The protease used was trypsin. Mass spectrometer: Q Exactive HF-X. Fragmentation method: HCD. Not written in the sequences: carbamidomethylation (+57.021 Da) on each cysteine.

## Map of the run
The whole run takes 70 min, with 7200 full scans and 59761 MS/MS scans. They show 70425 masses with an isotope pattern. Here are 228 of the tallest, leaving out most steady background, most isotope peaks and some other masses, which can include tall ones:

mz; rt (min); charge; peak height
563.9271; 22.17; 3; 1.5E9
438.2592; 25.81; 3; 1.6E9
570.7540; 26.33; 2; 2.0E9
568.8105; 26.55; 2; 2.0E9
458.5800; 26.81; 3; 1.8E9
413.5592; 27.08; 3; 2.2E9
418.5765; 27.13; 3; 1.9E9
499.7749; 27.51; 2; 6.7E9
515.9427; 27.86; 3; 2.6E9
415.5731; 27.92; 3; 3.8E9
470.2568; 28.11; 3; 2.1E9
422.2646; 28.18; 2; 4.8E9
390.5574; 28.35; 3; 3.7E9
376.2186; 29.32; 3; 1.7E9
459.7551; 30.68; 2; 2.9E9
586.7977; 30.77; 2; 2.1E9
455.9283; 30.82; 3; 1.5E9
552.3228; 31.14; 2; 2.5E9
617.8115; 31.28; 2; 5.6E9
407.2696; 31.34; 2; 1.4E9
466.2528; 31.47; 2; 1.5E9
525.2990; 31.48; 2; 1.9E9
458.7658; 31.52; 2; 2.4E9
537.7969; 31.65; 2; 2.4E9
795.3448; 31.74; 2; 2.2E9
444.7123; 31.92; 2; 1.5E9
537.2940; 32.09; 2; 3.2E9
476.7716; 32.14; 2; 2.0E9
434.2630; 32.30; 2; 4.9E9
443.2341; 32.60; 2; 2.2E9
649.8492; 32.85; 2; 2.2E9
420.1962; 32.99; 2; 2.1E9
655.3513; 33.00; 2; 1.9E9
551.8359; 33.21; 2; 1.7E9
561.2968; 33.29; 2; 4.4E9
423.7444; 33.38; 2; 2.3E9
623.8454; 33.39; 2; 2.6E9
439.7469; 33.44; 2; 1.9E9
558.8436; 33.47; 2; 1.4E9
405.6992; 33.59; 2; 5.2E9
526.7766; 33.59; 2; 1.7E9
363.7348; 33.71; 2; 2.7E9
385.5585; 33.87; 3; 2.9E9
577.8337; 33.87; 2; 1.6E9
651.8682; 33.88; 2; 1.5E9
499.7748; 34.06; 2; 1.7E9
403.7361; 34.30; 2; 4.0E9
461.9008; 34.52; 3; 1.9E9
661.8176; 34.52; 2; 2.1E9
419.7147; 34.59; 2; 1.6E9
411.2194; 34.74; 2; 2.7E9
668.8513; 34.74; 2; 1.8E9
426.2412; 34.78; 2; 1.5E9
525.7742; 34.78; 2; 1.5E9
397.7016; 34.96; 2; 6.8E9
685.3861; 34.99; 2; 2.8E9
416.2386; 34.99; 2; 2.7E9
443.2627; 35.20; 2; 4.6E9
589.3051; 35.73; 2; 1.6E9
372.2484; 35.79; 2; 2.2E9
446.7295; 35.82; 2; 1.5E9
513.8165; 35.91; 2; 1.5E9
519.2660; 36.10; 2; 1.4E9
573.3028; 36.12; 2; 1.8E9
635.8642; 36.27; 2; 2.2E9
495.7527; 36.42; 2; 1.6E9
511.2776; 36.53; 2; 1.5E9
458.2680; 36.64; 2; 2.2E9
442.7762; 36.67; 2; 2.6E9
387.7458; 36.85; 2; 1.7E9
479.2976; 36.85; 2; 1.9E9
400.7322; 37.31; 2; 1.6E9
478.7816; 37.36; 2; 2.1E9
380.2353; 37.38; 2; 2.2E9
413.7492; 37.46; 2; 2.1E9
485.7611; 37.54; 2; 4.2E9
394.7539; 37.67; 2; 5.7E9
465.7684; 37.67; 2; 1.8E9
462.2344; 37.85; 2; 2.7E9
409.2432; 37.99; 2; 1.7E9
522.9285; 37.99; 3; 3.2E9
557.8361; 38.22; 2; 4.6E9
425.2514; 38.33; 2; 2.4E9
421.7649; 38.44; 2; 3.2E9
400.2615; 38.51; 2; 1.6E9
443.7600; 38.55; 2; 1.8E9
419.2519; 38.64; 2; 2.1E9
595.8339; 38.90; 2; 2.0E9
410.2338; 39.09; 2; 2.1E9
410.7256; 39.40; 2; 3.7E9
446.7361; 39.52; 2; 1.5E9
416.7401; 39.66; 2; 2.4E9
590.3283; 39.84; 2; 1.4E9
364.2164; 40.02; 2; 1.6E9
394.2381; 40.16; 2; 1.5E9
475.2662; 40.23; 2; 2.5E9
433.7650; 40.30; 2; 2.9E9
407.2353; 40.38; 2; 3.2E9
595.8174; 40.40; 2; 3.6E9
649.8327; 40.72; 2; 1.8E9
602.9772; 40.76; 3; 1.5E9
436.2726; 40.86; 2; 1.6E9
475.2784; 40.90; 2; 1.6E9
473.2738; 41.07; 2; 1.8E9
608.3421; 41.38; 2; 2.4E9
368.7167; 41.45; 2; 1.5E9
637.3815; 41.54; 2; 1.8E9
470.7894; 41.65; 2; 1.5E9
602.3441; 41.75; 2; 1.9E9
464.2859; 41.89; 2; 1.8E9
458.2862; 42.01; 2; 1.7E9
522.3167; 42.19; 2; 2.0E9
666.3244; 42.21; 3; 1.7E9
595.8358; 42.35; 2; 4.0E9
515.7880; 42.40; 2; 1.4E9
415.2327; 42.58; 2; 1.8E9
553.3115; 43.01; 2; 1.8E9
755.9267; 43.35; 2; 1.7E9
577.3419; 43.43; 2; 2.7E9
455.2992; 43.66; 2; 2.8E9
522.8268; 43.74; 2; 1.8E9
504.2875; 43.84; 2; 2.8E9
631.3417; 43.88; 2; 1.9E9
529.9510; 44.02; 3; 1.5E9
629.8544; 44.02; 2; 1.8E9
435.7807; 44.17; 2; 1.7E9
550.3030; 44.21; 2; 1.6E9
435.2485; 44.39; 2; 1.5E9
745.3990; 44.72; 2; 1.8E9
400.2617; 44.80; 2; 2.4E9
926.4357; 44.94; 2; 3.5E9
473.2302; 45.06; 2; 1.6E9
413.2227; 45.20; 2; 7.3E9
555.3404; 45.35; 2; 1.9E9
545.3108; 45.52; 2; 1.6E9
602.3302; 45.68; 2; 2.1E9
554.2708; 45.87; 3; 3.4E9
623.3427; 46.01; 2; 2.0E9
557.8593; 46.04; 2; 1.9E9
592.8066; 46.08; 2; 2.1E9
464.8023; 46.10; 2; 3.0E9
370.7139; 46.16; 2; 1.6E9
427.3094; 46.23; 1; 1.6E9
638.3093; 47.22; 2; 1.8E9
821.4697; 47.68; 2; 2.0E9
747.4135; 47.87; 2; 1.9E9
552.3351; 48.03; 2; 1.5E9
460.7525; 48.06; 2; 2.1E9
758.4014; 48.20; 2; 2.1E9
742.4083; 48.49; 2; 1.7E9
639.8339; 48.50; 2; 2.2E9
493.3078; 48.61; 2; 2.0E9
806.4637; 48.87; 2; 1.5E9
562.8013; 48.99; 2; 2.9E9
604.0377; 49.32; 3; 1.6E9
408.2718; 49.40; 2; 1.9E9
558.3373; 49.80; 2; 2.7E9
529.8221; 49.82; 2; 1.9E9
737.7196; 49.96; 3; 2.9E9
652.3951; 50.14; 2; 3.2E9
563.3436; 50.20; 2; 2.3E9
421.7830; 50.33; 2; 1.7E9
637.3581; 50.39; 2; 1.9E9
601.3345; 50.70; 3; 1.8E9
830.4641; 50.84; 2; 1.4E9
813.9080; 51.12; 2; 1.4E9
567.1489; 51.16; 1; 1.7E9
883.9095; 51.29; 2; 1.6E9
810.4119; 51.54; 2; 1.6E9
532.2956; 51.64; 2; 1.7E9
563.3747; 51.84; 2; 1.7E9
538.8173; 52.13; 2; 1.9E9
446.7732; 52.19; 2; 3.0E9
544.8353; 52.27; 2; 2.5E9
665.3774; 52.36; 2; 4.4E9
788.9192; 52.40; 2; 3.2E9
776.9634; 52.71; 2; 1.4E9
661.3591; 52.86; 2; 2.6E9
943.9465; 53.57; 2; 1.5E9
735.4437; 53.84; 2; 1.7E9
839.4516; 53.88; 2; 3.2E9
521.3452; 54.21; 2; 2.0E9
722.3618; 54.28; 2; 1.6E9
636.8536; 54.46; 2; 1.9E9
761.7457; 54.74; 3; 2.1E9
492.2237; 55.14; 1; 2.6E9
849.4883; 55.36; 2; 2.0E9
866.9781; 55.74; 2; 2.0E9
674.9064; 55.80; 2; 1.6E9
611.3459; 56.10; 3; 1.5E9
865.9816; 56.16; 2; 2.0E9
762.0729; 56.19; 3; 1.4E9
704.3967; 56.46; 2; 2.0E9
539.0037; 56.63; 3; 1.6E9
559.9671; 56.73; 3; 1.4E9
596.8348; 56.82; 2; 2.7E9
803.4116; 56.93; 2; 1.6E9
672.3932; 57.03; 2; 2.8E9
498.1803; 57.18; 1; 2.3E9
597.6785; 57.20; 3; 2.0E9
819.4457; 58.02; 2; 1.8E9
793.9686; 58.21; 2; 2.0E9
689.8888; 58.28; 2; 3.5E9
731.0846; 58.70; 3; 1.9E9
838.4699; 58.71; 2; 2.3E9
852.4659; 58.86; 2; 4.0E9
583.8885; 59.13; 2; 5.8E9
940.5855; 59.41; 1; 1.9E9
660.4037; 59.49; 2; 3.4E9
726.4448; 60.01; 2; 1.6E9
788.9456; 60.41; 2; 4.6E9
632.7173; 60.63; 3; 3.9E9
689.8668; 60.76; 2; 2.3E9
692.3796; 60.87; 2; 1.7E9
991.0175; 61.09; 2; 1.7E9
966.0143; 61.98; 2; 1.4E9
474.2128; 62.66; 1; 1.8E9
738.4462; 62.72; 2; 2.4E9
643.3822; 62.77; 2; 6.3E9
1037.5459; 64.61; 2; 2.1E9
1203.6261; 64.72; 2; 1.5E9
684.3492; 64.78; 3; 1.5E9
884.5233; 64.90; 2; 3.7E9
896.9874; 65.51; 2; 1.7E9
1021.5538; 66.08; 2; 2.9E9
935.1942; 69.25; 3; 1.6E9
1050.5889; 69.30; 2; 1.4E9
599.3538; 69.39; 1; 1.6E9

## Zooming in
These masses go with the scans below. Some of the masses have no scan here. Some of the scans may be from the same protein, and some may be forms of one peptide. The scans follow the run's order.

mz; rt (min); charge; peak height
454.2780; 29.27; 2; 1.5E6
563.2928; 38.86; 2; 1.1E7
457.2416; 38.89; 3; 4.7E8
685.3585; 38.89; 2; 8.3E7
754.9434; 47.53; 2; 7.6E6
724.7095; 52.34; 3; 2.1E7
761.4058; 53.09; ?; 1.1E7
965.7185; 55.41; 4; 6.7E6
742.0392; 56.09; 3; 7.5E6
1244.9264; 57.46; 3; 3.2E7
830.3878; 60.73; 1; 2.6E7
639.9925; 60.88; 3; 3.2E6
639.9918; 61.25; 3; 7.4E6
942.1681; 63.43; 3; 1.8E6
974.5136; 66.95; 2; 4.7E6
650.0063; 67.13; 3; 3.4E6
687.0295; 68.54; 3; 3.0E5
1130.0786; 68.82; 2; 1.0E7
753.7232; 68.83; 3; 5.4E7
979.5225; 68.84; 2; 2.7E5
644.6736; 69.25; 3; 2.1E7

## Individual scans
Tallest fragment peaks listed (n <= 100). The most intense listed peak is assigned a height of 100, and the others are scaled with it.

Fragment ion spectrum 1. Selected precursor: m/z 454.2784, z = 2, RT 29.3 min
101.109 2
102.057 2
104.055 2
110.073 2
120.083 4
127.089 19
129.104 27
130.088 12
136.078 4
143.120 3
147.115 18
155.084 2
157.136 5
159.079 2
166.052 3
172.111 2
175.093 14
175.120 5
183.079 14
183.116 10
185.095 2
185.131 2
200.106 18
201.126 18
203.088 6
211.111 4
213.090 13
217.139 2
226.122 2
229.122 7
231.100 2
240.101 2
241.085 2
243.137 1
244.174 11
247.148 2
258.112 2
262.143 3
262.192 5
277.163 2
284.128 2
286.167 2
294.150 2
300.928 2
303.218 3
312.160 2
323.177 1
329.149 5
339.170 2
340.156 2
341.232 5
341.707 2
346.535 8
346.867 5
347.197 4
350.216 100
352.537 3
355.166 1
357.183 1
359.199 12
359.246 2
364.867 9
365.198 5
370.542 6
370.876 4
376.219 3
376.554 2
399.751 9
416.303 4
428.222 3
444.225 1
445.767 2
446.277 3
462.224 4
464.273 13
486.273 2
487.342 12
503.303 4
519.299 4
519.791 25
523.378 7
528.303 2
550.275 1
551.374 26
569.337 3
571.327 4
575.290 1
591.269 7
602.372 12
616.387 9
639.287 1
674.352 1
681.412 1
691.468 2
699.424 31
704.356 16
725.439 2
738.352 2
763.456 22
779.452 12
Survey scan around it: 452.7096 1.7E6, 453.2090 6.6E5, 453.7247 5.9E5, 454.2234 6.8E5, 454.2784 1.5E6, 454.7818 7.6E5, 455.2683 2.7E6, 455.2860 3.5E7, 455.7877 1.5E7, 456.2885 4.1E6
Top hit: KYINTLR
ID confidence: probable
Next best: none found
Source protein: Peptidase S51 dipeptidase E (BTBSAS_140004, A0A1D2L3E9)
Matched peaks: 779.452 (y6); 616.387 (y5); 175.120 (y1); 136.078 (imm(Y)); 503.303 (y4); 519.299 (b4); 445.767 (parent-NH3++); 101.109 (a1); 486.273 (y4-NH3)
Another precursor seems to contribute: AMIEDAEK, charge 2, m/z 453.72; its peaks: 147.115 (y1); 203.088 (b2); 347.197 (y3); 462.224 (y4); 591.269 (y5); 704.356 (y6)

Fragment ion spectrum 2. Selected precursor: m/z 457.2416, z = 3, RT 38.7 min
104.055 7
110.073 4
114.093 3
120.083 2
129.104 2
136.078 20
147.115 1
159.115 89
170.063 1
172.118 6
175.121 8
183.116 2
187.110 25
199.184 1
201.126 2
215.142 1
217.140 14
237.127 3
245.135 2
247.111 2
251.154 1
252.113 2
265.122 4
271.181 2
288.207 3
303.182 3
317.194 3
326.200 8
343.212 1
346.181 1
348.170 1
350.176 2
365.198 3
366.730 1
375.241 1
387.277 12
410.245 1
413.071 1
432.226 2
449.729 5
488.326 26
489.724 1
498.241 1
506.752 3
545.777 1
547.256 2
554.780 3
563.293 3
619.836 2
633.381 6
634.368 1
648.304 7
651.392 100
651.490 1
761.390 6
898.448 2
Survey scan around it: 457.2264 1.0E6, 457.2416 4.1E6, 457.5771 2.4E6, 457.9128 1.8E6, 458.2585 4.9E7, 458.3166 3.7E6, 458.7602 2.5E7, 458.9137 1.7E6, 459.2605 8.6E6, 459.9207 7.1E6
Top hit: MILNHLTDEQR
ID confidence: confident
Next best: none found
Source protein: Probable DNA-directed RNA polymerase subunit delta (rpoE, A0A1D2LST6)
Matched peaks: 217.140 (a2); 175.121 (y1); 648.304 (y5); 104.055 (imm(M)); 761.390 (y6); 449.729 (y7++); 110.073 (imm(H)); 563.293 (y9++); 303.182 (y2); 506.752 (y8++); 554.780 (y9-NH3++); 432.226 (y3); 619.836 (y10++); 547.256 (y4); 245.135 (b2); 898.448 (y7); 498.241 (y8-NH3++)

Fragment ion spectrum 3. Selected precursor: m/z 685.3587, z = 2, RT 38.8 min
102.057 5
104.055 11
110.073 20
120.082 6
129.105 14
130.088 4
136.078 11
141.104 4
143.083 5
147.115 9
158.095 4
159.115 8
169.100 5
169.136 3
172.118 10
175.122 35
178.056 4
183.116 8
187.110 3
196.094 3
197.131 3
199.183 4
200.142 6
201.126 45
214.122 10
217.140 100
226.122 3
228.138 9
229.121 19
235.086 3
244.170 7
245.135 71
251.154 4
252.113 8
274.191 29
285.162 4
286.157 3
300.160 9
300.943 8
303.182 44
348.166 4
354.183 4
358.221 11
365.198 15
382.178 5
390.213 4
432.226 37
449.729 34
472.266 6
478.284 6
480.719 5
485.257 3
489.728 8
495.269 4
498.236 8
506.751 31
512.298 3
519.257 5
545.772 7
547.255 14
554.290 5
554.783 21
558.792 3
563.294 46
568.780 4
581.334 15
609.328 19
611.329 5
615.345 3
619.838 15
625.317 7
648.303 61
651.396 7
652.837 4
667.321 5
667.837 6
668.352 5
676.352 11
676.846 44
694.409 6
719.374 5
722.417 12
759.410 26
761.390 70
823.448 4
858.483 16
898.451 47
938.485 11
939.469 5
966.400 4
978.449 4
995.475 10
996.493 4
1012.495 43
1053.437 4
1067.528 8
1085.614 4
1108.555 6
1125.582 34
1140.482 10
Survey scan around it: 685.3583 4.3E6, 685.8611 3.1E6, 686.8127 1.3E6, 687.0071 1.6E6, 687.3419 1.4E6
The same neutral mass as scan 2, in a different charge state and at about the same time. The peaks in common include scan 2's y4, y5, y6, y7, y7++, y8++, y9++ and y10++.
Top hit: MILNHLTDEQR
ID confidence: confident
Next best: none found
Source protein: Probable DNA-directed RNA polymerase subunit delta (rpoE, A0A1D2LST6)
Matched peaks: 217.140 (a2); 245.135 (b2); 761.390 (y6); 648.303 (y5); 898.451 (y7); 563.294 (y9++); 303.182 (y2); 676.846 (parent-NH3++); 1012.495 (y8); 432.226 (y3); 175.122 (y1); 449.729 (y7++); 1125.582 (y9); 506.751 (y8++); 554.783 (y9-NH3++); 110.073 (imm(H)); 609.328 (b5); 365.198 (LNH internal); 581.334 (a5); 619.838 (y10++); 547.255 (y4); 722.417 (b6); 358.221 (b3); 938.485 (b8); 676.352 (parent-H2O++); 104.055 (imm(M)); 995.475 (y8-NH3); 228.138 (LN internal); 252.113 (NH internal); 498.236 (y8-NH3++); 1067.528 (b9); 478.284 (ILNH internal); 1108.555 (y9-NH3); 200.142 (LN-CO internal); 472.266 (b4); 554.290 (y9-H2O++); 611.329 (y10-NH3++); 102.057 (imm(E)); 251.154 (HL internal); 158.095 (y1-NH3); 286.157 (y2-NH3)

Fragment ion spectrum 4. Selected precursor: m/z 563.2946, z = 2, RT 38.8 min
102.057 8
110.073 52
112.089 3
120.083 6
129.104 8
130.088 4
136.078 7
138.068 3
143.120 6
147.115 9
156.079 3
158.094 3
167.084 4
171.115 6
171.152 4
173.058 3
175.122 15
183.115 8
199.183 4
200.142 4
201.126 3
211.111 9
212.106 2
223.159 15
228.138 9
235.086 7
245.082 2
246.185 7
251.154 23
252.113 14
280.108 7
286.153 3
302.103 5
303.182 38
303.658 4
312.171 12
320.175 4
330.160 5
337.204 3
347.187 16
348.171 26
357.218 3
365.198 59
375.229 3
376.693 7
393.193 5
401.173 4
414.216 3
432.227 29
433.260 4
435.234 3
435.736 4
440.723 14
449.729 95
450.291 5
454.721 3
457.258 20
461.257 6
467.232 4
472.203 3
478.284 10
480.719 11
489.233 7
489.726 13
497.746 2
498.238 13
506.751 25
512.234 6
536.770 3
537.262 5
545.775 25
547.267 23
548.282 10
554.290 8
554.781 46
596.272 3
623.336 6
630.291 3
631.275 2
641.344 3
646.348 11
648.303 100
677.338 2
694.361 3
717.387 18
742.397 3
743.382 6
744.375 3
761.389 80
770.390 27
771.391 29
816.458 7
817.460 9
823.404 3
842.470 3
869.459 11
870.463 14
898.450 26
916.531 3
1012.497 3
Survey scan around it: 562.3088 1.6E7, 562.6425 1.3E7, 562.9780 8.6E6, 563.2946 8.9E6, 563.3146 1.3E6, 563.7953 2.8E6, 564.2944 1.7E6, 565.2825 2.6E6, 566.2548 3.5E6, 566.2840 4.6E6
Compared with scan 3, the neutral mass is about 244.13 Da lighter. The two peak together, so the shorter may have broken off the longer in the ion source. Recurring here: that scan's y2, y3, y5, y6, y7, y7++, y8 and y8++. Moved by the same mass: scan 3's b4 to 228.138 (b2 here), b5 to 365.198 (b3 here), b6 to 478.284 (b4 here), b8 to 694.361 (b6 here), b9 to 823.404 (b7 here).
Top hit: LNHLTDEQR
ID confidence: confident
Next best: none found
Source protein: Probable DNA-directed RNA polymerase subunit delta (rpoE, A0A1D2LST6)
Matched peaks: 648.303 (y5); 449.729 (y7++); 761.389 (y6); 365.198 (b3); 110.073 (imm(H)); 554.781 (parent-NH3++); 303.182 (y2); 432.227 (y3); 348.171 (b3-NH3); 898.450 (y7); 506.751 (y8++); 251.154 (HL internal); 347.187 (b3-H2O); 223.159 (HL-CO internal); 175.122 (y1); 252.113 (NH internal); 440.723 (y7-H2O++); 498.238 (y8-NH3++); 478.284 (b4); 228.138 (b2); 211.111 (b2-NH3); 102.057 (imm(E)); 554.290 (parent-H2O++); 743.382 (y6-H2O); 461.257 (b4-NH3); 450.291 (a4); 467.232 (b8-H2O++); 200.142 (a2); 337.204 (a3); 286.153 (y2-NH3); 694.361 (b6); 823.404 (b7); 1012.497 (y8); 630.291 (y5-H2O); 158.094 (y1-NH3); 414.216 (y3-H2O); 112.089 (imm(R-NH3)); 631.275 (y5-NH3); 497.746 (y8-H2O++); 677.338 (b6-NH3); 245.082 (DE internal)

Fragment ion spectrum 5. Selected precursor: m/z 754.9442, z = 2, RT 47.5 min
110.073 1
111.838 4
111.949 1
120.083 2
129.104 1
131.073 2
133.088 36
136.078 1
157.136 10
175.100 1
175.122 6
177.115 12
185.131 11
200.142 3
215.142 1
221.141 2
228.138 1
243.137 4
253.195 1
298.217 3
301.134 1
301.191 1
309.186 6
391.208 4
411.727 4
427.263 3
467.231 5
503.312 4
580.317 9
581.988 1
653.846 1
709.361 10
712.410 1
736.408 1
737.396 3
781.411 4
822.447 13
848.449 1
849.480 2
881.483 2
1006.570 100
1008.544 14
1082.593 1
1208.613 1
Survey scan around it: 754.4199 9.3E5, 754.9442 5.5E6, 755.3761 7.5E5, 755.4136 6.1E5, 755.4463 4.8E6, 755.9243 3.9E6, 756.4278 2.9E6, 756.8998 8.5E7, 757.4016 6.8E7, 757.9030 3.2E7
Top hit: unassigned

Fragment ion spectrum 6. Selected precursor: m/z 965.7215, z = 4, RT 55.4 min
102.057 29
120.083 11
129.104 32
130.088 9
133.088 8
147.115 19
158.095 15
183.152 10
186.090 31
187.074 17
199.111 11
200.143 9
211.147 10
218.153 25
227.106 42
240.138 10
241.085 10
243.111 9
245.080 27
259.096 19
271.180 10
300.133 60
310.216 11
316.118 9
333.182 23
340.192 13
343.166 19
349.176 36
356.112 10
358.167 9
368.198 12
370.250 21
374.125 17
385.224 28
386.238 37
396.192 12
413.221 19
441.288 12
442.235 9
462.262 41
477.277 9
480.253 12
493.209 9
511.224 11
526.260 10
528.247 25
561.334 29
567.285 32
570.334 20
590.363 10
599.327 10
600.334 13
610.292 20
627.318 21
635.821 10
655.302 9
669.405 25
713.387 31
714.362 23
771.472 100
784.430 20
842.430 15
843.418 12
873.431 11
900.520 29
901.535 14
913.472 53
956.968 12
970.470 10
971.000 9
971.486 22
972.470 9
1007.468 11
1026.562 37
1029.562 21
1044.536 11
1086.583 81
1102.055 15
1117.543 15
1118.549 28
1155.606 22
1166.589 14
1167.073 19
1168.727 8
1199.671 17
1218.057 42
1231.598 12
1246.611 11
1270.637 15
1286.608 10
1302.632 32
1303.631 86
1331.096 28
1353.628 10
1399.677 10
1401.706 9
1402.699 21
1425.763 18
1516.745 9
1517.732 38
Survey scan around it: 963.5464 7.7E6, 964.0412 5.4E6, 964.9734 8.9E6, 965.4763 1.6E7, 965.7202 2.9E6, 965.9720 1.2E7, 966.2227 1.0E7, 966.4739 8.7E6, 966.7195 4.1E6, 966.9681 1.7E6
Top hit: KAAVAEVDEIEDEEEDFEEKEPELGEEPIVLSDK
ID confidence: confident
Next best: none found
Source protein: Probable DNA-directed RNA polymerase subunit delta (rpoE, A0A1D2LST6)
Matched peaks: 771.472 (y7); 1086.583 (y10); 913.472 (b9); 227.106 (EP internal); 1218.057 (b21++); 462.262 (y4); 1026.562 (b10); 386.238 (y7++); 349.176 (y3); 129.104 (y1-H2O); 713.387 (y13++); 900.520 (y8); 102.057 (imm(E)); 561.334 (y5); 1331.096 (b23++); 245.080 (DE internal); 669.405 (b7); 1155.606 (b11); 1029.562 (y9); 370.250 (b4); 784.430 (b8); 570.334 (b6); 259.096 (EE internal); 147.115 (y1); 1425.763 (y13); 374.125 (EDE internal); 1199.671 (y11); 187.074 (GE internal); 1102.055 (y19++); 1270.637 (b12); 340.192 (PEL internal); 600.334 (y11++); 441.288 (b5); 199.111 (EP-CO internal); 1044.536 (y18++); 120.083 (imm(F)); 310.216 (PIV internal); 183.152 (PI-CO internal); 526.260 (PELGE internal); 241.085 (EE-H2O internal); 1286.608 (y22-H2O++); 635.821 (b12++); 211.147 (PI internal); 1399.677 (b13); 271.180 (b3); 356.112 (EDE-H2O internal); 655.302 (PELGEE internal); 200.143 (b2); 130.088 (y1-NH3); 316.118 (GEE internal); 358.167 (DEI internal); 971.000 (y17++)
Another precursor seems to contribute: NAGGIDVGQFQQFSFDAK, charge 2, m/z 964.98; its peaks: 186.090 (b2); 218.153 (y2); 243.111 (b3); 300.133 (b4); 333.182 (y3); 413.221 (b5); 480.253 (y4); 528.247 (b6); 567.285 (y5); 627.318 (b7); 1117.543 (y9); 1302.632 (y11); 1401.706 (y12)

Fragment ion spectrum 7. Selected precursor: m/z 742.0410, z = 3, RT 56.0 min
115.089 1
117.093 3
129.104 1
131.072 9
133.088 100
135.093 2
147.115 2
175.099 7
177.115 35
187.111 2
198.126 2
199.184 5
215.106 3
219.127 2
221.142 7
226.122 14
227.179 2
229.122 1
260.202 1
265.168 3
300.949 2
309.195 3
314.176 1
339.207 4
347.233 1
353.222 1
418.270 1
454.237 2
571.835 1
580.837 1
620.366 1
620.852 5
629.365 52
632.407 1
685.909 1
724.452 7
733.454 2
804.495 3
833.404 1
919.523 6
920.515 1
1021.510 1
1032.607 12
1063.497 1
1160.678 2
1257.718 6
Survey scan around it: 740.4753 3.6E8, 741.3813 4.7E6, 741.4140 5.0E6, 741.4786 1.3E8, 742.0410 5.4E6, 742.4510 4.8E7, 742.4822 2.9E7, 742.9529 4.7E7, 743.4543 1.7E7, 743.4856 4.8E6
Top hit: DHLPDGIEGELTIVDDKDEI picked at isotope +1
ID confidence: possible
Next best: none found
Source protein: Probable DNA-directed RNA polymerase subunit delta (rpoE, A0A1D2LST6), if the peptide is right
Matched peaks: 833.404 (y7)

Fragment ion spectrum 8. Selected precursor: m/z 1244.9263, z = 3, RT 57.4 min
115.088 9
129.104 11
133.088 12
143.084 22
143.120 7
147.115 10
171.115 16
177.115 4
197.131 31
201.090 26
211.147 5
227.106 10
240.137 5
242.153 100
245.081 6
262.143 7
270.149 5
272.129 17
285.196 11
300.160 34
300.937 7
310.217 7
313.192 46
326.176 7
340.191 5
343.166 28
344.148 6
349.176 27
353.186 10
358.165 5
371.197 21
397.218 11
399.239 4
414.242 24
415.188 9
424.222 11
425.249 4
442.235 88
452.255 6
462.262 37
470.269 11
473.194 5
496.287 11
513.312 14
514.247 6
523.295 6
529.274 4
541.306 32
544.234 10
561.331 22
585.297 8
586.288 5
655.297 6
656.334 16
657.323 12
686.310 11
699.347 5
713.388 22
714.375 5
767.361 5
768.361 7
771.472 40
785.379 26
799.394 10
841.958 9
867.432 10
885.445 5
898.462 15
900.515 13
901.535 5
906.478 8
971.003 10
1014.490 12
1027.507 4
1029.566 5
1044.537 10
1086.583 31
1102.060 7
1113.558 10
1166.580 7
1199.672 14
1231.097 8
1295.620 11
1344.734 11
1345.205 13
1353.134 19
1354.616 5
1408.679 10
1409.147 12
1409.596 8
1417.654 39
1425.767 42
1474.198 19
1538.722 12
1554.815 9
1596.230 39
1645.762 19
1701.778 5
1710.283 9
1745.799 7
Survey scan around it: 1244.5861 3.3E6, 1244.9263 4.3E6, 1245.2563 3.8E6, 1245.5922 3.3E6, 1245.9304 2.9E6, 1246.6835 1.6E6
Top hit: AAVAEVDEIEDEEEDFEEKEPELGEEPIVLSDK picked at isotope +1
ID confidence: confident
Next best: none found
Source protein: Probable DNA-directed RNA polymerase subunit delta (rpoE, A0A1D2LST6)
Matched peaks: 242.153 (b3); 442.235 (b5); 313.192 (b4); 1425.767 (y13); 771.472 (y7); 1596.230 (y27++); 1417.654 (y24++); 462.262 (y4); 300.160 (VAE internal); 541.306 (b6); 1086.583 (y10); 349.176 (y3); 201.090 (AE internal); 785.379 (b8); 414.242 (a5); 143.084 (b2); 561.331 (y5); 713.388 (y13++); 371.197 (AVAE internal); 1474.198 (y25++); 1353.134 (y23++); 1645.762 (y28++); 171.115 (AV internal); 656.334 (b7); 898.462 (b9); 513.312 (a6); 1199.672 (y11); 900.515 (y8); 1538.722 (y26++); 1409.147 (y24-NH3++); 424.222 (b5-H2O); 285.196 (a4); 1295.620 (y22++); 129.104 (y1-H2O); 227.106 (EP internal); 1044.537 (y18++); 971.003 (y17++); 147.115 (y1); 115.088 (a2); 415.188 (AEVD internal); 841.958 (y15++); 1554.815 (y14); 1710.283 (y29++); 906.478 (y16++); 1231.097 (y21++); 1745.799 (y30++); 768.361 (b8-H2O 13C); 143.120 (AV-CO internal); 1166.580 (y20++); 1102.060 (y19++); 262.143 (y2); 310.217 (PIV internal); 523.295 (b6-H2O); 344.148 (EVD internal); 245.081 (DE internal); 1029.566 (y9); 358.165 (DEI internal); 340.191 (PEL internal); 767.361 (b8-H2O); 211.147 (PI internal); 473.194 (EVDE internal); 1701.778 (y29-NH3++); 1027.507 (b10)

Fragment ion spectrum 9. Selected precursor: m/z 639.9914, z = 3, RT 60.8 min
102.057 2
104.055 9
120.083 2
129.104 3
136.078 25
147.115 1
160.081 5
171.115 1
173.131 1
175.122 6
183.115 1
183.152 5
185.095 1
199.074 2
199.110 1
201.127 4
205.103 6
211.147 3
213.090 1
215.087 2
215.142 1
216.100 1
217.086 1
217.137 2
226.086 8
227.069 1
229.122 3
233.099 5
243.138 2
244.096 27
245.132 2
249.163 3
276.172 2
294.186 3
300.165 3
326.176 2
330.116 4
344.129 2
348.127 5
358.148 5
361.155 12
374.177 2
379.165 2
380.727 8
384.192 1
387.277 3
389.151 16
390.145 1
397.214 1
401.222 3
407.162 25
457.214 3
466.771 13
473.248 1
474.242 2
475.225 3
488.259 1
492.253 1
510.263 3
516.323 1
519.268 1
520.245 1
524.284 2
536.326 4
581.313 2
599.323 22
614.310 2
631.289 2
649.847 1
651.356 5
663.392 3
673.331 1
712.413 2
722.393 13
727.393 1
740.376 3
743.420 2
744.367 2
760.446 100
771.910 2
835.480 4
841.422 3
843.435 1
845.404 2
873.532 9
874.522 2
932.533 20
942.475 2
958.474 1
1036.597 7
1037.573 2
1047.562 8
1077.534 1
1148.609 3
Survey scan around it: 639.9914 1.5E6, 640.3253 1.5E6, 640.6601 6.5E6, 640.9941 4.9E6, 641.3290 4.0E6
Top hit: EVM[Oxidation]PFKDLTTVMSEFK
ID confidence: probable
Next best: none found
Source protein: Probable DNA-directed RNA polymerase subunit delta (rpoE, A0A1D2LST6)
Matched peaks: 104.055 (imm(M)); 358.148 (b3-H2O); 201.127 (a2); 841.422 (y7); 294.186 (y2); 129.104 (y1-H2O); 510.263 (y4); 229.122 (b2); 740.376 (y6); 845.404 (b7-H2O); 771.910 (y13++); 102.057 (a1); 942.475 (y8); 120.083 (imm(F)); 492.253 (y4-H2O); 1077.534 (b9); 147.115 (y1); 649.847 (y11++)
Another precursor seems to contribute: IDELMAAVDSYIPTPER, charge 3, m/z 640.66; its peaks: 175.122 (y1); 401.222 (y3); 599.323 (y5); 673.331 (b6); 712.413 (y6); 744.367 (b7); 843.435 (b8); 958.474 (b9)

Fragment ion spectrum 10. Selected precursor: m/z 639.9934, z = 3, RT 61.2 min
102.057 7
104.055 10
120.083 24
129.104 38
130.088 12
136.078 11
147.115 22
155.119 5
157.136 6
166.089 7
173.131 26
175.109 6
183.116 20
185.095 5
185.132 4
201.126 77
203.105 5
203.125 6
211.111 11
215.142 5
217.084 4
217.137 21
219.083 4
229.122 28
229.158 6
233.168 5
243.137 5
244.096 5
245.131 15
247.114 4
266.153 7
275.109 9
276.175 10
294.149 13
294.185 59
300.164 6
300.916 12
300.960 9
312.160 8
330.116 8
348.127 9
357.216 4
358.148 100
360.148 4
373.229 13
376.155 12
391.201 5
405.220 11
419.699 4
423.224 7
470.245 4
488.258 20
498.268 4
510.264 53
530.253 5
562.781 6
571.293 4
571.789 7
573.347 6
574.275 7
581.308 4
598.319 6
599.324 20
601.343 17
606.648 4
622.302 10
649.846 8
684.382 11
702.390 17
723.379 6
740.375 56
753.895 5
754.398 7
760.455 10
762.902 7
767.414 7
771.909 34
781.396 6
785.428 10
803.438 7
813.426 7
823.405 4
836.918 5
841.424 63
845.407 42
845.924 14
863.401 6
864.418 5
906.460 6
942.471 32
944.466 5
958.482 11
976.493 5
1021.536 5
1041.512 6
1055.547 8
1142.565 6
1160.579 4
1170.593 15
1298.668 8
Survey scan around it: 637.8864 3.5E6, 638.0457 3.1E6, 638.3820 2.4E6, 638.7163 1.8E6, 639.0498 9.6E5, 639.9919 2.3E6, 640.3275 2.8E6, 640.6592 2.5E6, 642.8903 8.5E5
The same precursor as scan 9 and at about the same time. Recurring here: that scan's y1, y2, y4, y6, y7, y8, y11++ and y13++.
Top hit: EVM[Oxidation]PFKDLTTVMSEFK
ID confidence: confident
Next best: none found
Source protein: Probable DNA-directed RNA polymerase subunit delta (rpoE, A0A1D2LST6)
Matched peaks: 358.148 (b3-H2O); 201.126 (a2); 841.424 (y7); 294.185 (y2); 740.375 (y6); 510.264 (y4); 845.407 (b7-H2O); 129.104 (y1-H2O); 771.909 (y13++); 942.471 (y8); 229.122 (b2); 120.083 (imm(F)); 147.115 (y1); 217.137 (PF-CO internal); 488.258 (PFKD internal); 702.390 (PFKDLT internal); 601.343 (PFKDL internal); 245.131 (PF internal); 1170.593 (y10); 373.229 (PFK internal); 130.088 (y1-NH3); 376.155 (b3); 958.482 (b8-H2O); 684.382 (b6-CH4SO); 405.220 (y3-H2O); 211.111 (b2-H2O); 276.175 (y2-H2O); 104.055 (imm(M)); 348.127 (MSE internal); 312.160 (b3-CH4SO); 1055.547 (y9); 1298.668 (y11); 649.846 (y11++); 330.116 (MSE-H2O internal); 102.057 (a1); 423.224 (y3); 762.902 (y13-H2O++); 723.379 (y12++); 863.401 (b7); 175.109 (TT-CO internal); 836.918 (y14-NH3++); 215.142 (LT internal); 976.493 (b8); 203.105 (TT internal); 391.201 (FKD internal); 185.095 (TT-H2O internal); 247.114 (VM[Oxidation] internal); 1160.579 (b10-H2O); 219.083 (MS internal); 357.216 (KDL internal); 823.405 (y7-H2O); 217.084 (SE internal)

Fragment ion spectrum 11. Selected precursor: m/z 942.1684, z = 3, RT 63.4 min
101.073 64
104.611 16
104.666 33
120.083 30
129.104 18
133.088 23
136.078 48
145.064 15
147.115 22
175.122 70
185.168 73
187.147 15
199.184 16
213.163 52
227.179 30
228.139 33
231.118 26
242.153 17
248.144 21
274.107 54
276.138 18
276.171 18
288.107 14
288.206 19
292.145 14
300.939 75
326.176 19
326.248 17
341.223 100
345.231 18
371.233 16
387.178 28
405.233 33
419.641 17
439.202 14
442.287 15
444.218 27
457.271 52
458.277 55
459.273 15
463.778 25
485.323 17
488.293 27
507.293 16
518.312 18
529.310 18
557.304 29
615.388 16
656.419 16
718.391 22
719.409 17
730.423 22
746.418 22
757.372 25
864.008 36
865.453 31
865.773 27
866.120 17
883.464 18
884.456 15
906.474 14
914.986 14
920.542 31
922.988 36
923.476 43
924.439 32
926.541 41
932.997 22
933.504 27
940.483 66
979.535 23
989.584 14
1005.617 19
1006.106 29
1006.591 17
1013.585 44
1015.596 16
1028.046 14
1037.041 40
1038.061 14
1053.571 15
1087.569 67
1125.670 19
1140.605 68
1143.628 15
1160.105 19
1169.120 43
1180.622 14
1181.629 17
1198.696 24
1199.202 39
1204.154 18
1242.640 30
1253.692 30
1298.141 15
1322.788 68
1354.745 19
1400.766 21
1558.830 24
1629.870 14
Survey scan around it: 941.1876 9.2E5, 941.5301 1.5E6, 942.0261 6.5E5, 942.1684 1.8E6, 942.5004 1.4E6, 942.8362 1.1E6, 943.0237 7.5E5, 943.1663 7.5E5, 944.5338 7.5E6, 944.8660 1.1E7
Top hit: LVQFYTDLNTAGTFISLGHNTWGLR
ID confidence: confident
Next best: none found
Source protein: Probable DNA-directed RNA polymerase subunit delta (rpoE, A0A1D2LST6)
Matched peaks: 341.223 (b3); 185.168 (a2); 175.122 (y1); 1140.605 (y10); 1087.569 (y20++); 940.483 (y8); 101.073 (imm(Q)); 213.163 (b2); 136.078 (imm(Y)); 1037.041 (y19++); 922.988 (y17++); 865.453 (y7-H2O); 1242.640 (y22++); 1253.692 (y11); 120.083 (imm(F)); 444.218 (TDLN internal); 488.293 (b4); 1558.830 (y14); 979.535 (y18++); 1400.766 (y12); 1160.105 (y21-H2O++); 288.206 (y2); 883.464 (y7); 345.231 (y3); 371.233 (ISLG internal); 1298.141 (y23-NH3++); 1053.571 (y9); 439.202 (QFY internal); 1629.870 (y15); 1028.046 (y19-H2O++)

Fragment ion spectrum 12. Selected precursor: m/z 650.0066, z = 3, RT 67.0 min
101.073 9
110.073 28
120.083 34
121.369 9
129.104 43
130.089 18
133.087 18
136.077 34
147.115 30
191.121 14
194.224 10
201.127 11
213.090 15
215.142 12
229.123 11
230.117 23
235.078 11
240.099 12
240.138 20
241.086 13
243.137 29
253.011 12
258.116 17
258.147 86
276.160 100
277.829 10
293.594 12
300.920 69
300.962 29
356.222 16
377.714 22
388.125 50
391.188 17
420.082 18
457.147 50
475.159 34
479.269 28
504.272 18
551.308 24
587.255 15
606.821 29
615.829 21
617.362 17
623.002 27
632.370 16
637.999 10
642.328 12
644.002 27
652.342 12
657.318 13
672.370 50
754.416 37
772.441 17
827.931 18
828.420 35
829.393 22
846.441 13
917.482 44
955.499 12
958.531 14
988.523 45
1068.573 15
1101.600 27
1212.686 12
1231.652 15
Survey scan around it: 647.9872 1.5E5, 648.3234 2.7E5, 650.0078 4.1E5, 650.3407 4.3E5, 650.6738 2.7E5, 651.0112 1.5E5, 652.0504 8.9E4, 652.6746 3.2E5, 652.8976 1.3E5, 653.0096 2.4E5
Top hit: QEM[Oxidation]SLIELAYHILDEK
ID confidence: confident
Next best: none found
Source protein: Probable DNA-directed RNA polymerase subunit delta (rpoE, A0A1D2LST6)
Matched peaks: 276.160 (y2); 258.147 (y2-H2O); 672.370 (y11++); 388.125 (b3-NH3); 988.523 (y8); 917.482 (y7); 129.104 (y1-H2O); 754.416 (y6); 828.420 (b14-NH3++); 136.077 (imm(Y)); 475.159 (b4-NH3); 147.115 (y1); 243.137 (IE internal); 606.821 (y10-H2O++); 110.073 (imm(H)); 479.269 (HILD internal); 644.002 (parent-H2O+++); 1101.600 (y9); 551.308 (y9++); 230.117 (a2); 377.714 (y6++); 829.393 (b7-H2O); 615.829 (y10++); 504.272 (y4); 130.089 (y1-NH3); 391.188 (y3); 617.362 (y5); 356.222 (LIE internal); 587.255 (b5-H2O); 241.086 (b2-NH3); 657.318 (b11-H2O++); 215.142 (IE-CO internal); 240.099 (b2-H2O); 201.127 (SL internal); 229.123 (LD internal); 235.078 (M[Oxidation]S internal); 101.073 (a1)

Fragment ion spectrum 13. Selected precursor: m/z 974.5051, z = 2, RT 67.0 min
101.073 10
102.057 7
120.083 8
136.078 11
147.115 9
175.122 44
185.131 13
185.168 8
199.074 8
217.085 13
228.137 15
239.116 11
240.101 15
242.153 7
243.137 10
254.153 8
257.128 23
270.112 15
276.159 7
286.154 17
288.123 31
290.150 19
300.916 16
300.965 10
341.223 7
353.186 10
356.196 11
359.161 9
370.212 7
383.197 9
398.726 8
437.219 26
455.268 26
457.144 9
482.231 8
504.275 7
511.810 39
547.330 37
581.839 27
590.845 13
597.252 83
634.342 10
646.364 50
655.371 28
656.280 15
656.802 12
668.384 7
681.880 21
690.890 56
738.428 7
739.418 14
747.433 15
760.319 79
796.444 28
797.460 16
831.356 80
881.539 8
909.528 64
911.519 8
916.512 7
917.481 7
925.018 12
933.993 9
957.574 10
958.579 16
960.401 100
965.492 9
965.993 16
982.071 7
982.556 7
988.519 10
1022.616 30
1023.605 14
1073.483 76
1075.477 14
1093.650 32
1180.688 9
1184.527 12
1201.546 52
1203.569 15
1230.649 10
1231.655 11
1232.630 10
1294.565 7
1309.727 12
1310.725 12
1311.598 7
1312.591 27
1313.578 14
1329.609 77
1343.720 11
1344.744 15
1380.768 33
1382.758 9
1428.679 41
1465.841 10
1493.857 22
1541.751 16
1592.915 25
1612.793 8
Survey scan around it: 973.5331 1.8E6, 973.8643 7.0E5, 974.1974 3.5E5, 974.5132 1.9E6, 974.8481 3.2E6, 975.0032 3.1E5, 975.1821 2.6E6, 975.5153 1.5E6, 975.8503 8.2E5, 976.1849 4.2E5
Same neutral mass as scan 12, at another charge and at about the same time. Shared peaks include that scan's y1, y2, y4, y7 and y8.
Top hit: QEM[Oxidation]SLIELAYHILDEK
ID confidence: probable
Next best: none found
Source protein: Probable DNA-directed RNA polymerase subunit delta (rpoE, A0A1D2LST6)
Matched peaks: 965.993 (parent-NH3++); 240.101 (b2-H2O); 136.078 (imm(Y)); 1343.720 (y11); 1231.655 (y10 13C); 1230.649 (y10); 101.073 (a1); 988.519 (y8); 147.115 (y1); 965.492 (parent-H2O++); 102.057 (imm(E)); 276.159 (y2); 917.481 (y7); 504.275 (y4)

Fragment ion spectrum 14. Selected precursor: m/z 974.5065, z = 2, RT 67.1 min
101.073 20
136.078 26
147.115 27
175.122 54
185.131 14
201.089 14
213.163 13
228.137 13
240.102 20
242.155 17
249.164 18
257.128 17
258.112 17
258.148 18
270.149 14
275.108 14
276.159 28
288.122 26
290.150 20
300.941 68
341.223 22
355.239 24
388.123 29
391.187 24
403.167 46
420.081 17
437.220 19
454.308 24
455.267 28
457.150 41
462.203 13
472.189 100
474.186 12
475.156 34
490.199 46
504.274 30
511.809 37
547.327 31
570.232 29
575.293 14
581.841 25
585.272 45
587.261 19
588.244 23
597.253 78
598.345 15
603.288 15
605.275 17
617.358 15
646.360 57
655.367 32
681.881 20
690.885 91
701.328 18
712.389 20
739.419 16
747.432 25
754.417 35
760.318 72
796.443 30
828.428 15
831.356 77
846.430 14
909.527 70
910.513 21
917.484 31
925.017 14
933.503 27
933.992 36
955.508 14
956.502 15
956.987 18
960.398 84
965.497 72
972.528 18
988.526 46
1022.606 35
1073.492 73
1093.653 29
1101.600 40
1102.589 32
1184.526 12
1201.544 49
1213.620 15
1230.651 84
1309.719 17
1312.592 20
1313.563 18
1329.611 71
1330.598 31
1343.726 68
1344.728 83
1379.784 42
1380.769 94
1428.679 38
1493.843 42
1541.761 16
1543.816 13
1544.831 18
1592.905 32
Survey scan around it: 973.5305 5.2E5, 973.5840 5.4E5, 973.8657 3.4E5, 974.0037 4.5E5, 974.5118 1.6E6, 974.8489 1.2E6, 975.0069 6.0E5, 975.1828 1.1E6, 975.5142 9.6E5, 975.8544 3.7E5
Same neutral mass as scan 12, at another charge and at about the same time. Recurring here: that scan's y2, y3, y4, y5, y6, y7, y8 and y9.
Top hit: QEM[Oxidation]SLIELAYHILDEK
ID confidence: confident
Next best: none found
Source protein: Probable DNA-directed RNA polymerase subunit delta (rpoE, A0A1D2LST6)
Matched peaks: 1230.651 (y10); 1344.728 (y11 13C); 965.497 (parent-H2O++); 1343.726 (y11); 988.526 (y8); 1101.600 (y9); 754.417 (y6); 475.156 (b4-NH3); 917.484 (y7); 504.274 (y4); 388.123 (b3-NH3); 276.159 (y2); 147.115 (y1); 136.078 (imm(Y)); 391.187 (y3); 588.244 (b5-NH3); 101.073 (a1); 240.102 (b2-H2O); 587.261 (b5-H2O); 258.148 (y2-H2O); 701.328 (b6-NH3); 258.112 (b2); 605.275 (b5); 1213.620 (y10-NH3); 617.358 (y5)

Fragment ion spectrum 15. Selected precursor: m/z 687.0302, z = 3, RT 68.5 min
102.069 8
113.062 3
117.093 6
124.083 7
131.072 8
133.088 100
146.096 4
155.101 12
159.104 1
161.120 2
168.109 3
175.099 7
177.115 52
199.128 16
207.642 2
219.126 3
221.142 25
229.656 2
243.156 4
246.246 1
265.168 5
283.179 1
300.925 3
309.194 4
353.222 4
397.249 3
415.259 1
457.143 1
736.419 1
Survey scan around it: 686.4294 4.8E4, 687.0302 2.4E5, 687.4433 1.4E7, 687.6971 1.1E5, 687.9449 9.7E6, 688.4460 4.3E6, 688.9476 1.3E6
Top hit: [Gln->pyro-Glu]-QEM[Oxidation]SLIELAYHILDEKK
ID confidence: possible
Next best: none found
Source protein: Probable DNA-directed RNA polymerase subunit delta (rpoE, A0A1D2LST6), if the peptide is right
Matched peaks: 736.419 (y12++); 457.143 (b4-H2O)

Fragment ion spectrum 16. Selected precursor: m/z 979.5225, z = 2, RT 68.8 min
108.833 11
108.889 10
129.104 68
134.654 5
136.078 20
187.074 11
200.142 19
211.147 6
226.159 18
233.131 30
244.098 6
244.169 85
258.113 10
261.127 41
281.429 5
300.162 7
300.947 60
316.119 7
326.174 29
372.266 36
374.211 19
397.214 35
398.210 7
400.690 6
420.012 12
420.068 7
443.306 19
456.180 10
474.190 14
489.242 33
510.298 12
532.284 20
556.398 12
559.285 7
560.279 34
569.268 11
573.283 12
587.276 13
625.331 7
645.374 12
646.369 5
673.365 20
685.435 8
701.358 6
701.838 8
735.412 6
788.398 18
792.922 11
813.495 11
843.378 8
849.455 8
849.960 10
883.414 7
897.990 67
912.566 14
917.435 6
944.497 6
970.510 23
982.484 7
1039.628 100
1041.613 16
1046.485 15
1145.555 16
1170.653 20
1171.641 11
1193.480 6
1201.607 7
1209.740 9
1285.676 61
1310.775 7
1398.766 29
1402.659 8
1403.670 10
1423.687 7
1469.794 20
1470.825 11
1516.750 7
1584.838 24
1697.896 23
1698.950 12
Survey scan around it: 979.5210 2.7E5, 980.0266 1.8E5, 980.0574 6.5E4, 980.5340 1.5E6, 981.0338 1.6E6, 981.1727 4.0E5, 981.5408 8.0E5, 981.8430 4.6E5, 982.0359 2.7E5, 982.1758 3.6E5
Top hit: YPLDAIDEEVQELAKPK
ID confidence: confident
Next best: none found
Source protein: Probable DNA-directed RNA polymerase subunit delta (rpoE, A0A1D2LST6)
Matched peaks: 244.169 (y2); 129.104 (y1-H2O); 897.990 (y16++); 1285.676 (y11); 261.127 (b2); 372.266 (y3); 397.214 (PLDA internal); 560.279 (b5); 489.242 (b4); 233.131 (a2); 1398.766 (y12); 326.174 (PLD internal); 1584.838 (y14); 970.510 (parent-H2O++); 1170.653 (y10); 1469.794 (y13); 532.284 (a5); 673.365 (b6); 136.078 (imm(Y)); 200.142 (AK internal); 443.306 (y4); 374.211 (b3); 226.159 (y2-H2O); 788.398 (b7); 1041.613 (y9); 1145.555 (b10); 1046.485 (b9); 912.566 (y8); 510.298 (PLDAI internal); 645.374 (a6); 813.495 (y7); 792.922 (y14++); 187.074 (DA internal); 849.960 (y15++ 13C); 258.113 (QE internal); 1403.670 (b12 13C); 685.435 (y6); 849.455 (y15++); 1402.659 (b12); 625.331 (PLDAID internal); 300.162 (LDA internal); 917.435 (b8); 211.147 (PL internal); 735.412 (y13++)

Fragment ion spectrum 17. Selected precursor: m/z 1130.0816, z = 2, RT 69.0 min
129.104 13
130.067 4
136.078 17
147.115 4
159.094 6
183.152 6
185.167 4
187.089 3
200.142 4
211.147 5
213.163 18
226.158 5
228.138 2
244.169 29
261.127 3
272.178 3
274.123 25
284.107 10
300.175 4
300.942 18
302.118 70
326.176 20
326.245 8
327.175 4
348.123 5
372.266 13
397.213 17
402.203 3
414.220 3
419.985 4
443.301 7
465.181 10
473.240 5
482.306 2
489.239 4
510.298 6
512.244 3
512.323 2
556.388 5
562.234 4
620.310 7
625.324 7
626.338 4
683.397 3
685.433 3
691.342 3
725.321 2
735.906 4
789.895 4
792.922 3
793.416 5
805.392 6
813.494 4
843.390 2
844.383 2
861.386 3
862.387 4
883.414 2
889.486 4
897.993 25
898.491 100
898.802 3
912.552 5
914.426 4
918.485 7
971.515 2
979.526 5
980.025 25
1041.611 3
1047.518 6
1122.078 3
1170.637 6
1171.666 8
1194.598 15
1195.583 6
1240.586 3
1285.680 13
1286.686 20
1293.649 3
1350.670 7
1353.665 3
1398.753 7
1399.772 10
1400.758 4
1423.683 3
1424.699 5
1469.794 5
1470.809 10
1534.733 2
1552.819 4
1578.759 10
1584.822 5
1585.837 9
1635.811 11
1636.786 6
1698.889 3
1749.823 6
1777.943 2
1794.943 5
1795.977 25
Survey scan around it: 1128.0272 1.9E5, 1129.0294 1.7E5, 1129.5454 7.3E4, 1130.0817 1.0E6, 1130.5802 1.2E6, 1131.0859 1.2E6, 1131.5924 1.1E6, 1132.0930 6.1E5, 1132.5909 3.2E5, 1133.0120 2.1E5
Against scan 16, this peptide measures about 301.12 Da heavier. Recurring here: scan 16's y9, y10, y11, y12, y13, y14, y14++ and y16++. Moved by the same mass: that scan's b2 to 562.234 (b4 here), b5 to 861.386 (b7 here).
Top hit: DWYPLDAIDEEVQELAKPK
ID confidence: confident
Next best: none found
Source protein: Probable DNA-directed RNA polymerase subunit delta (rpoE, A0A1D2LST6)
Matched peaks: 302.118 (b2); 244.169 (y2); 274.123 (a2); 897.993 (y16++); 326.176 (PLD internal); 1286.686 (y11 13C); 136.078 (imm(Y)); 397.213 (PLDA internal); 1285.680 (y11); 129.104 (y1-H2O); 372.266 (y3); 465.181 (b3); 284.107 (b2-H2O); 1398.753 (y12); 625.324 (PLDAID internal); 443.301 (y4); 159.094 (imm(W)); 510.298 (PLDAI internal); 1170.637 (y10); 912.552 (y8); 226.158 (y2-H2O); 979.526 (y17++); 1584.822 (y14); 556.388 (y5); 1794.943 (y16); 1469.794 (y13); 813.494 (y7); 147.115 (y1); 489.239 (YPLD internal); 889.486 (y16-NH3++); 562.234 (b4); 1041.611 (y9); 685.433 (y6); 861.386 (b7); 792.922 (y14++); 1777.943 (y16-NH3); 843.390 (b7-H2O)

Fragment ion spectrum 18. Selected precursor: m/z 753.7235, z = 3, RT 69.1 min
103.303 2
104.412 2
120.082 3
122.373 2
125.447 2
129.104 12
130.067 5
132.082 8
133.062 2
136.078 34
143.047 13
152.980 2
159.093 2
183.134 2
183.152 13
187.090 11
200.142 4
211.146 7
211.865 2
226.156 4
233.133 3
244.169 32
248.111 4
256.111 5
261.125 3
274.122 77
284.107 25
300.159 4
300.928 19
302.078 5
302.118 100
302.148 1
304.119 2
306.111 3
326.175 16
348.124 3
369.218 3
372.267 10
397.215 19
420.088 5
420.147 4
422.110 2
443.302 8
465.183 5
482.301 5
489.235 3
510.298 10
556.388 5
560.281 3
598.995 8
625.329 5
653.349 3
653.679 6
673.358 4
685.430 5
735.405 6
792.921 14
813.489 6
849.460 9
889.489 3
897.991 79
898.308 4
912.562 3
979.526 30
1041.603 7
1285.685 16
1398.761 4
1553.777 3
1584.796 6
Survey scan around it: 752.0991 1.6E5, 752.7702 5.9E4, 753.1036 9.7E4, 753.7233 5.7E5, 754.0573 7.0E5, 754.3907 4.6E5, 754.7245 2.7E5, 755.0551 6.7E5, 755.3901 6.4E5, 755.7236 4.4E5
The same neutral mass as scan 17, at another charge and at about the same time. Shared peaks include that scan's y7, y8, y9, y11, y12, y14++, y16++ and y17++.
Top hit: DWYPLDAIDEEVQELAKPK
ID confidence: confident
Next best: none found
Source protein: Probable DNA-directed RNA polymerase subunit delta (rpoE, A0A1D2LST6)
Matched peaks: 302.118 (b2); 897.991 (y16++); 274.122 (a2); 136.078 (imm(Y)); 244.169 (y2); 979.526 (y17++); 284.107 (b2-H2O); 397.215 (PLDA internal); 1285.685 (y11); 326.175 (PLD internal); 792.921 (y14++); 183.152 (PL-CO internal); 129.104 (y1-H2O); 372.267 (y3); 510.298 (PLDAI internal); 849.460 (y15++); 598.995 (y16+++); 443.302 (y4); 1041.603 (y9); 211.146 (PL internal); 653.679 (y17+++ 13C); 813.489 (y7); 735.405 (y13++); 685.430 (y6); 465.183 (b3); 625.329 (PLDAID internal); 556.388 (y5); 1398.761 (y12); 300.159 (LDA internal); 200.142 (AK internal); 226.156 (y2-H2O); 912.562 (y8); 889.489 (y16-NH3++); 653.349 (y17+++); 233.133 (YP-CO internal); 261.125 (YP internal); 159.093 (imm(W))

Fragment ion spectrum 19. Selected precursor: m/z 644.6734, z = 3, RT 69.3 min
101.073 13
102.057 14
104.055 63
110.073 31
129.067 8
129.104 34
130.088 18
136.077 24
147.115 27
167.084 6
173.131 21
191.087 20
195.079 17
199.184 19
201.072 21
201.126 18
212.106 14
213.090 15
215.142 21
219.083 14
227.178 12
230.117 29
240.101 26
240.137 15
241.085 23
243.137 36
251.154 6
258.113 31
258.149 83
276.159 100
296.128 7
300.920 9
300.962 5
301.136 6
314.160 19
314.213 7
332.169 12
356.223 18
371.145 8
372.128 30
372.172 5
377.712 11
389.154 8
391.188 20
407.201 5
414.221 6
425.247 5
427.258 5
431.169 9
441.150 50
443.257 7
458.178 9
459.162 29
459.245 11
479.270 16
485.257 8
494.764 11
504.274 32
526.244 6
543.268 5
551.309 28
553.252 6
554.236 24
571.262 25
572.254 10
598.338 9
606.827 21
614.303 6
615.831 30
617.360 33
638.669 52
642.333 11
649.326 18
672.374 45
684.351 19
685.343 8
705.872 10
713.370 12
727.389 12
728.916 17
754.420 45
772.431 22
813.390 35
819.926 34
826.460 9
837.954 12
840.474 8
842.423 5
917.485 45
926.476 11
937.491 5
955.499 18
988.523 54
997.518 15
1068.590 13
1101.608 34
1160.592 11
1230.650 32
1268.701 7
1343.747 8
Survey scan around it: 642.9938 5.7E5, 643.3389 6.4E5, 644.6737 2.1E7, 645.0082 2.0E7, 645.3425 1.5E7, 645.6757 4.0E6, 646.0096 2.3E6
Compared with scan 13, the neutral mass is about 16.00 Da lighter. Recurring here: scan 13's y1, y2, y4, y7, y8, y10 and y11.
Top hit: QEMSLIELAYHILDEK
ID confidence: confident
Next best: none found
Source protein: Probable DNA-directed RNA polymerase subunit delta (rpoE, A0A1D2LST6)
Matched peaks: 276.159 (y2); 258.149 (y2-H2O); 104.055 (imm(M)); 988.523 (y8); 638.669 (parent-H2O+++); 672.374 (y11++); 917.485 (y7); 754.420 (y6); 243.137 (IE internal); 813.390 (b7-H2O); 129.104 (y1-H2O); 1101.608 (y9); 819.926 (b14-H2O++); 617.360 (y5); 1230.650 (y10); 504.274 (y4); 258.113 (b2); 110.073 (imm(H)); 615.831 (y10++); 372.128 (b3-NH3); 459.162 (b4-NH3); 230.117 (a2); 551.309 (y9++); 147.115 (y1); 240.101 (b2-H2O); 571.262 (b5-H2O); 136.077 (imm(Y)); 241.085 (b2-NH3); 772.431 (y13++); 215.142 (IE-CO internal); 201.072 (MS-H2O internal); 173.131 (SL-CO internal); 606.827 (y10-H2O++); 191.087 (MS-CO internal); 391.188 (y3); 314.160 (MSL-H2O internal); 199.184 (LI-CO internal); 684.351 (b6-H2O); 649.326 (b11-H2O++); 201.126 (SL internal); 356.223 (LIE internal); 130.088 (y1-NH3); 728.916 (y12++); 479.270 (HILD internal); 997.518 (b9-H2O); 219.083 (MS internal); 102.057 (imm(E)); 101.073 (a1); 332.169 (MSL internal); 837.954 (y14++); 227.178 (LI internal); 494.764 (y8++); 459.245 (y7++); 926.476 (b8-H2O); 377.712 (y6++); 1160.592 (b10-H2O); 705.872 (b12-H2O++); 458.178 (b4-H2O); 1343.747 (y11); 389.154 (b3); 485.257 (LAYH internal); 371.145 (b3-H2O); 443.257 (SLIE internal); 314.213 (SLI internal); 301.136 (YH internal); 414.221 (YHI internal); 251.154 (HI internal); 372.172 (AYH internal); 427.258 (IELA internal)

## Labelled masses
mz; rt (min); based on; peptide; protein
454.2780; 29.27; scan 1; KYINTLR; Peptidase S51 dipeptidase E (A0A1D2L3E9)
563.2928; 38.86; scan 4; LNHLTDEQR; rpoE
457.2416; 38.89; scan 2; MILNHLTDEQR; rpoE
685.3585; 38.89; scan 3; MILNHLTDEQR; rpoE
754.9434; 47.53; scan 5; unknown; -
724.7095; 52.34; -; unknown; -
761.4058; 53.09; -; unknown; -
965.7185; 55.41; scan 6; KAAVAEVDEIEDEEEDFEEKEPELGEEPIVLSDK; rpoE
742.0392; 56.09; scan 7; DHLPDGIEGELTIVDDKDEI picked at isotope +1 (uncertain); rpoE, if the peptide is right
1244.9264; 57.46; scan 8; AAVAEVDEIEDEEEDFEEKEPELGEEPIVLSDK picked at isotope +1; rpoE
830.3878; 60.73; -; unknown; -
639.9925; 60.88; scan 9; EVM[Oxidation]PFKDLTTVMSEFK; rpoE
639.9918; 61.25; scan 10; EVM[Oxidation]PFKDLTTVMSEFK; rpoE
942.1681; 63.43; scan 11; LVQFYTDLNTAGTFISLGHNTWGLR; rpoE
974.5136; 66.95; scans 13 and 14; QEM[Oxidation]SLIELAYHILDEK; rpoE
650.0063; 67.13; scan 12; QEM[Oxidation]SLIELAYHILDEK; rpoE
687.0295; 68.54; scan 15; [Gln->pyro-Glu]-QEM[Oxidation]SLIELAYHILDEKK (uncertain); rpoE, if the peptide is right
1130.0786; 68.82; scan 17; DWYPLDAIDEEVQELAKPK; rpoE
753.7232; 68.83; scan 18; DWYPLDAIDEEVQELAKPK; rpoE
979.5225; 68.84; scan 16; YPLDAIDEEVQELAKPK; rpoE
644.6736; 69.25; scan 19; QEMSLIELAYHILDEK; rpoE

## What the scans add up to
- Scans 2, 3, 4, 6, 8, 9, 10, 11, 12, 13, 14, 16, 17, 18 and 19: 9 peptides of Probable DNA-directed RNA polymerase subunit delta (rpoE, A0A1D2LST6). These scans cover residues 1-27, 29-44, 55-98 and 103-136 of its 168 residues. Scans 7 and 15 may belong here too.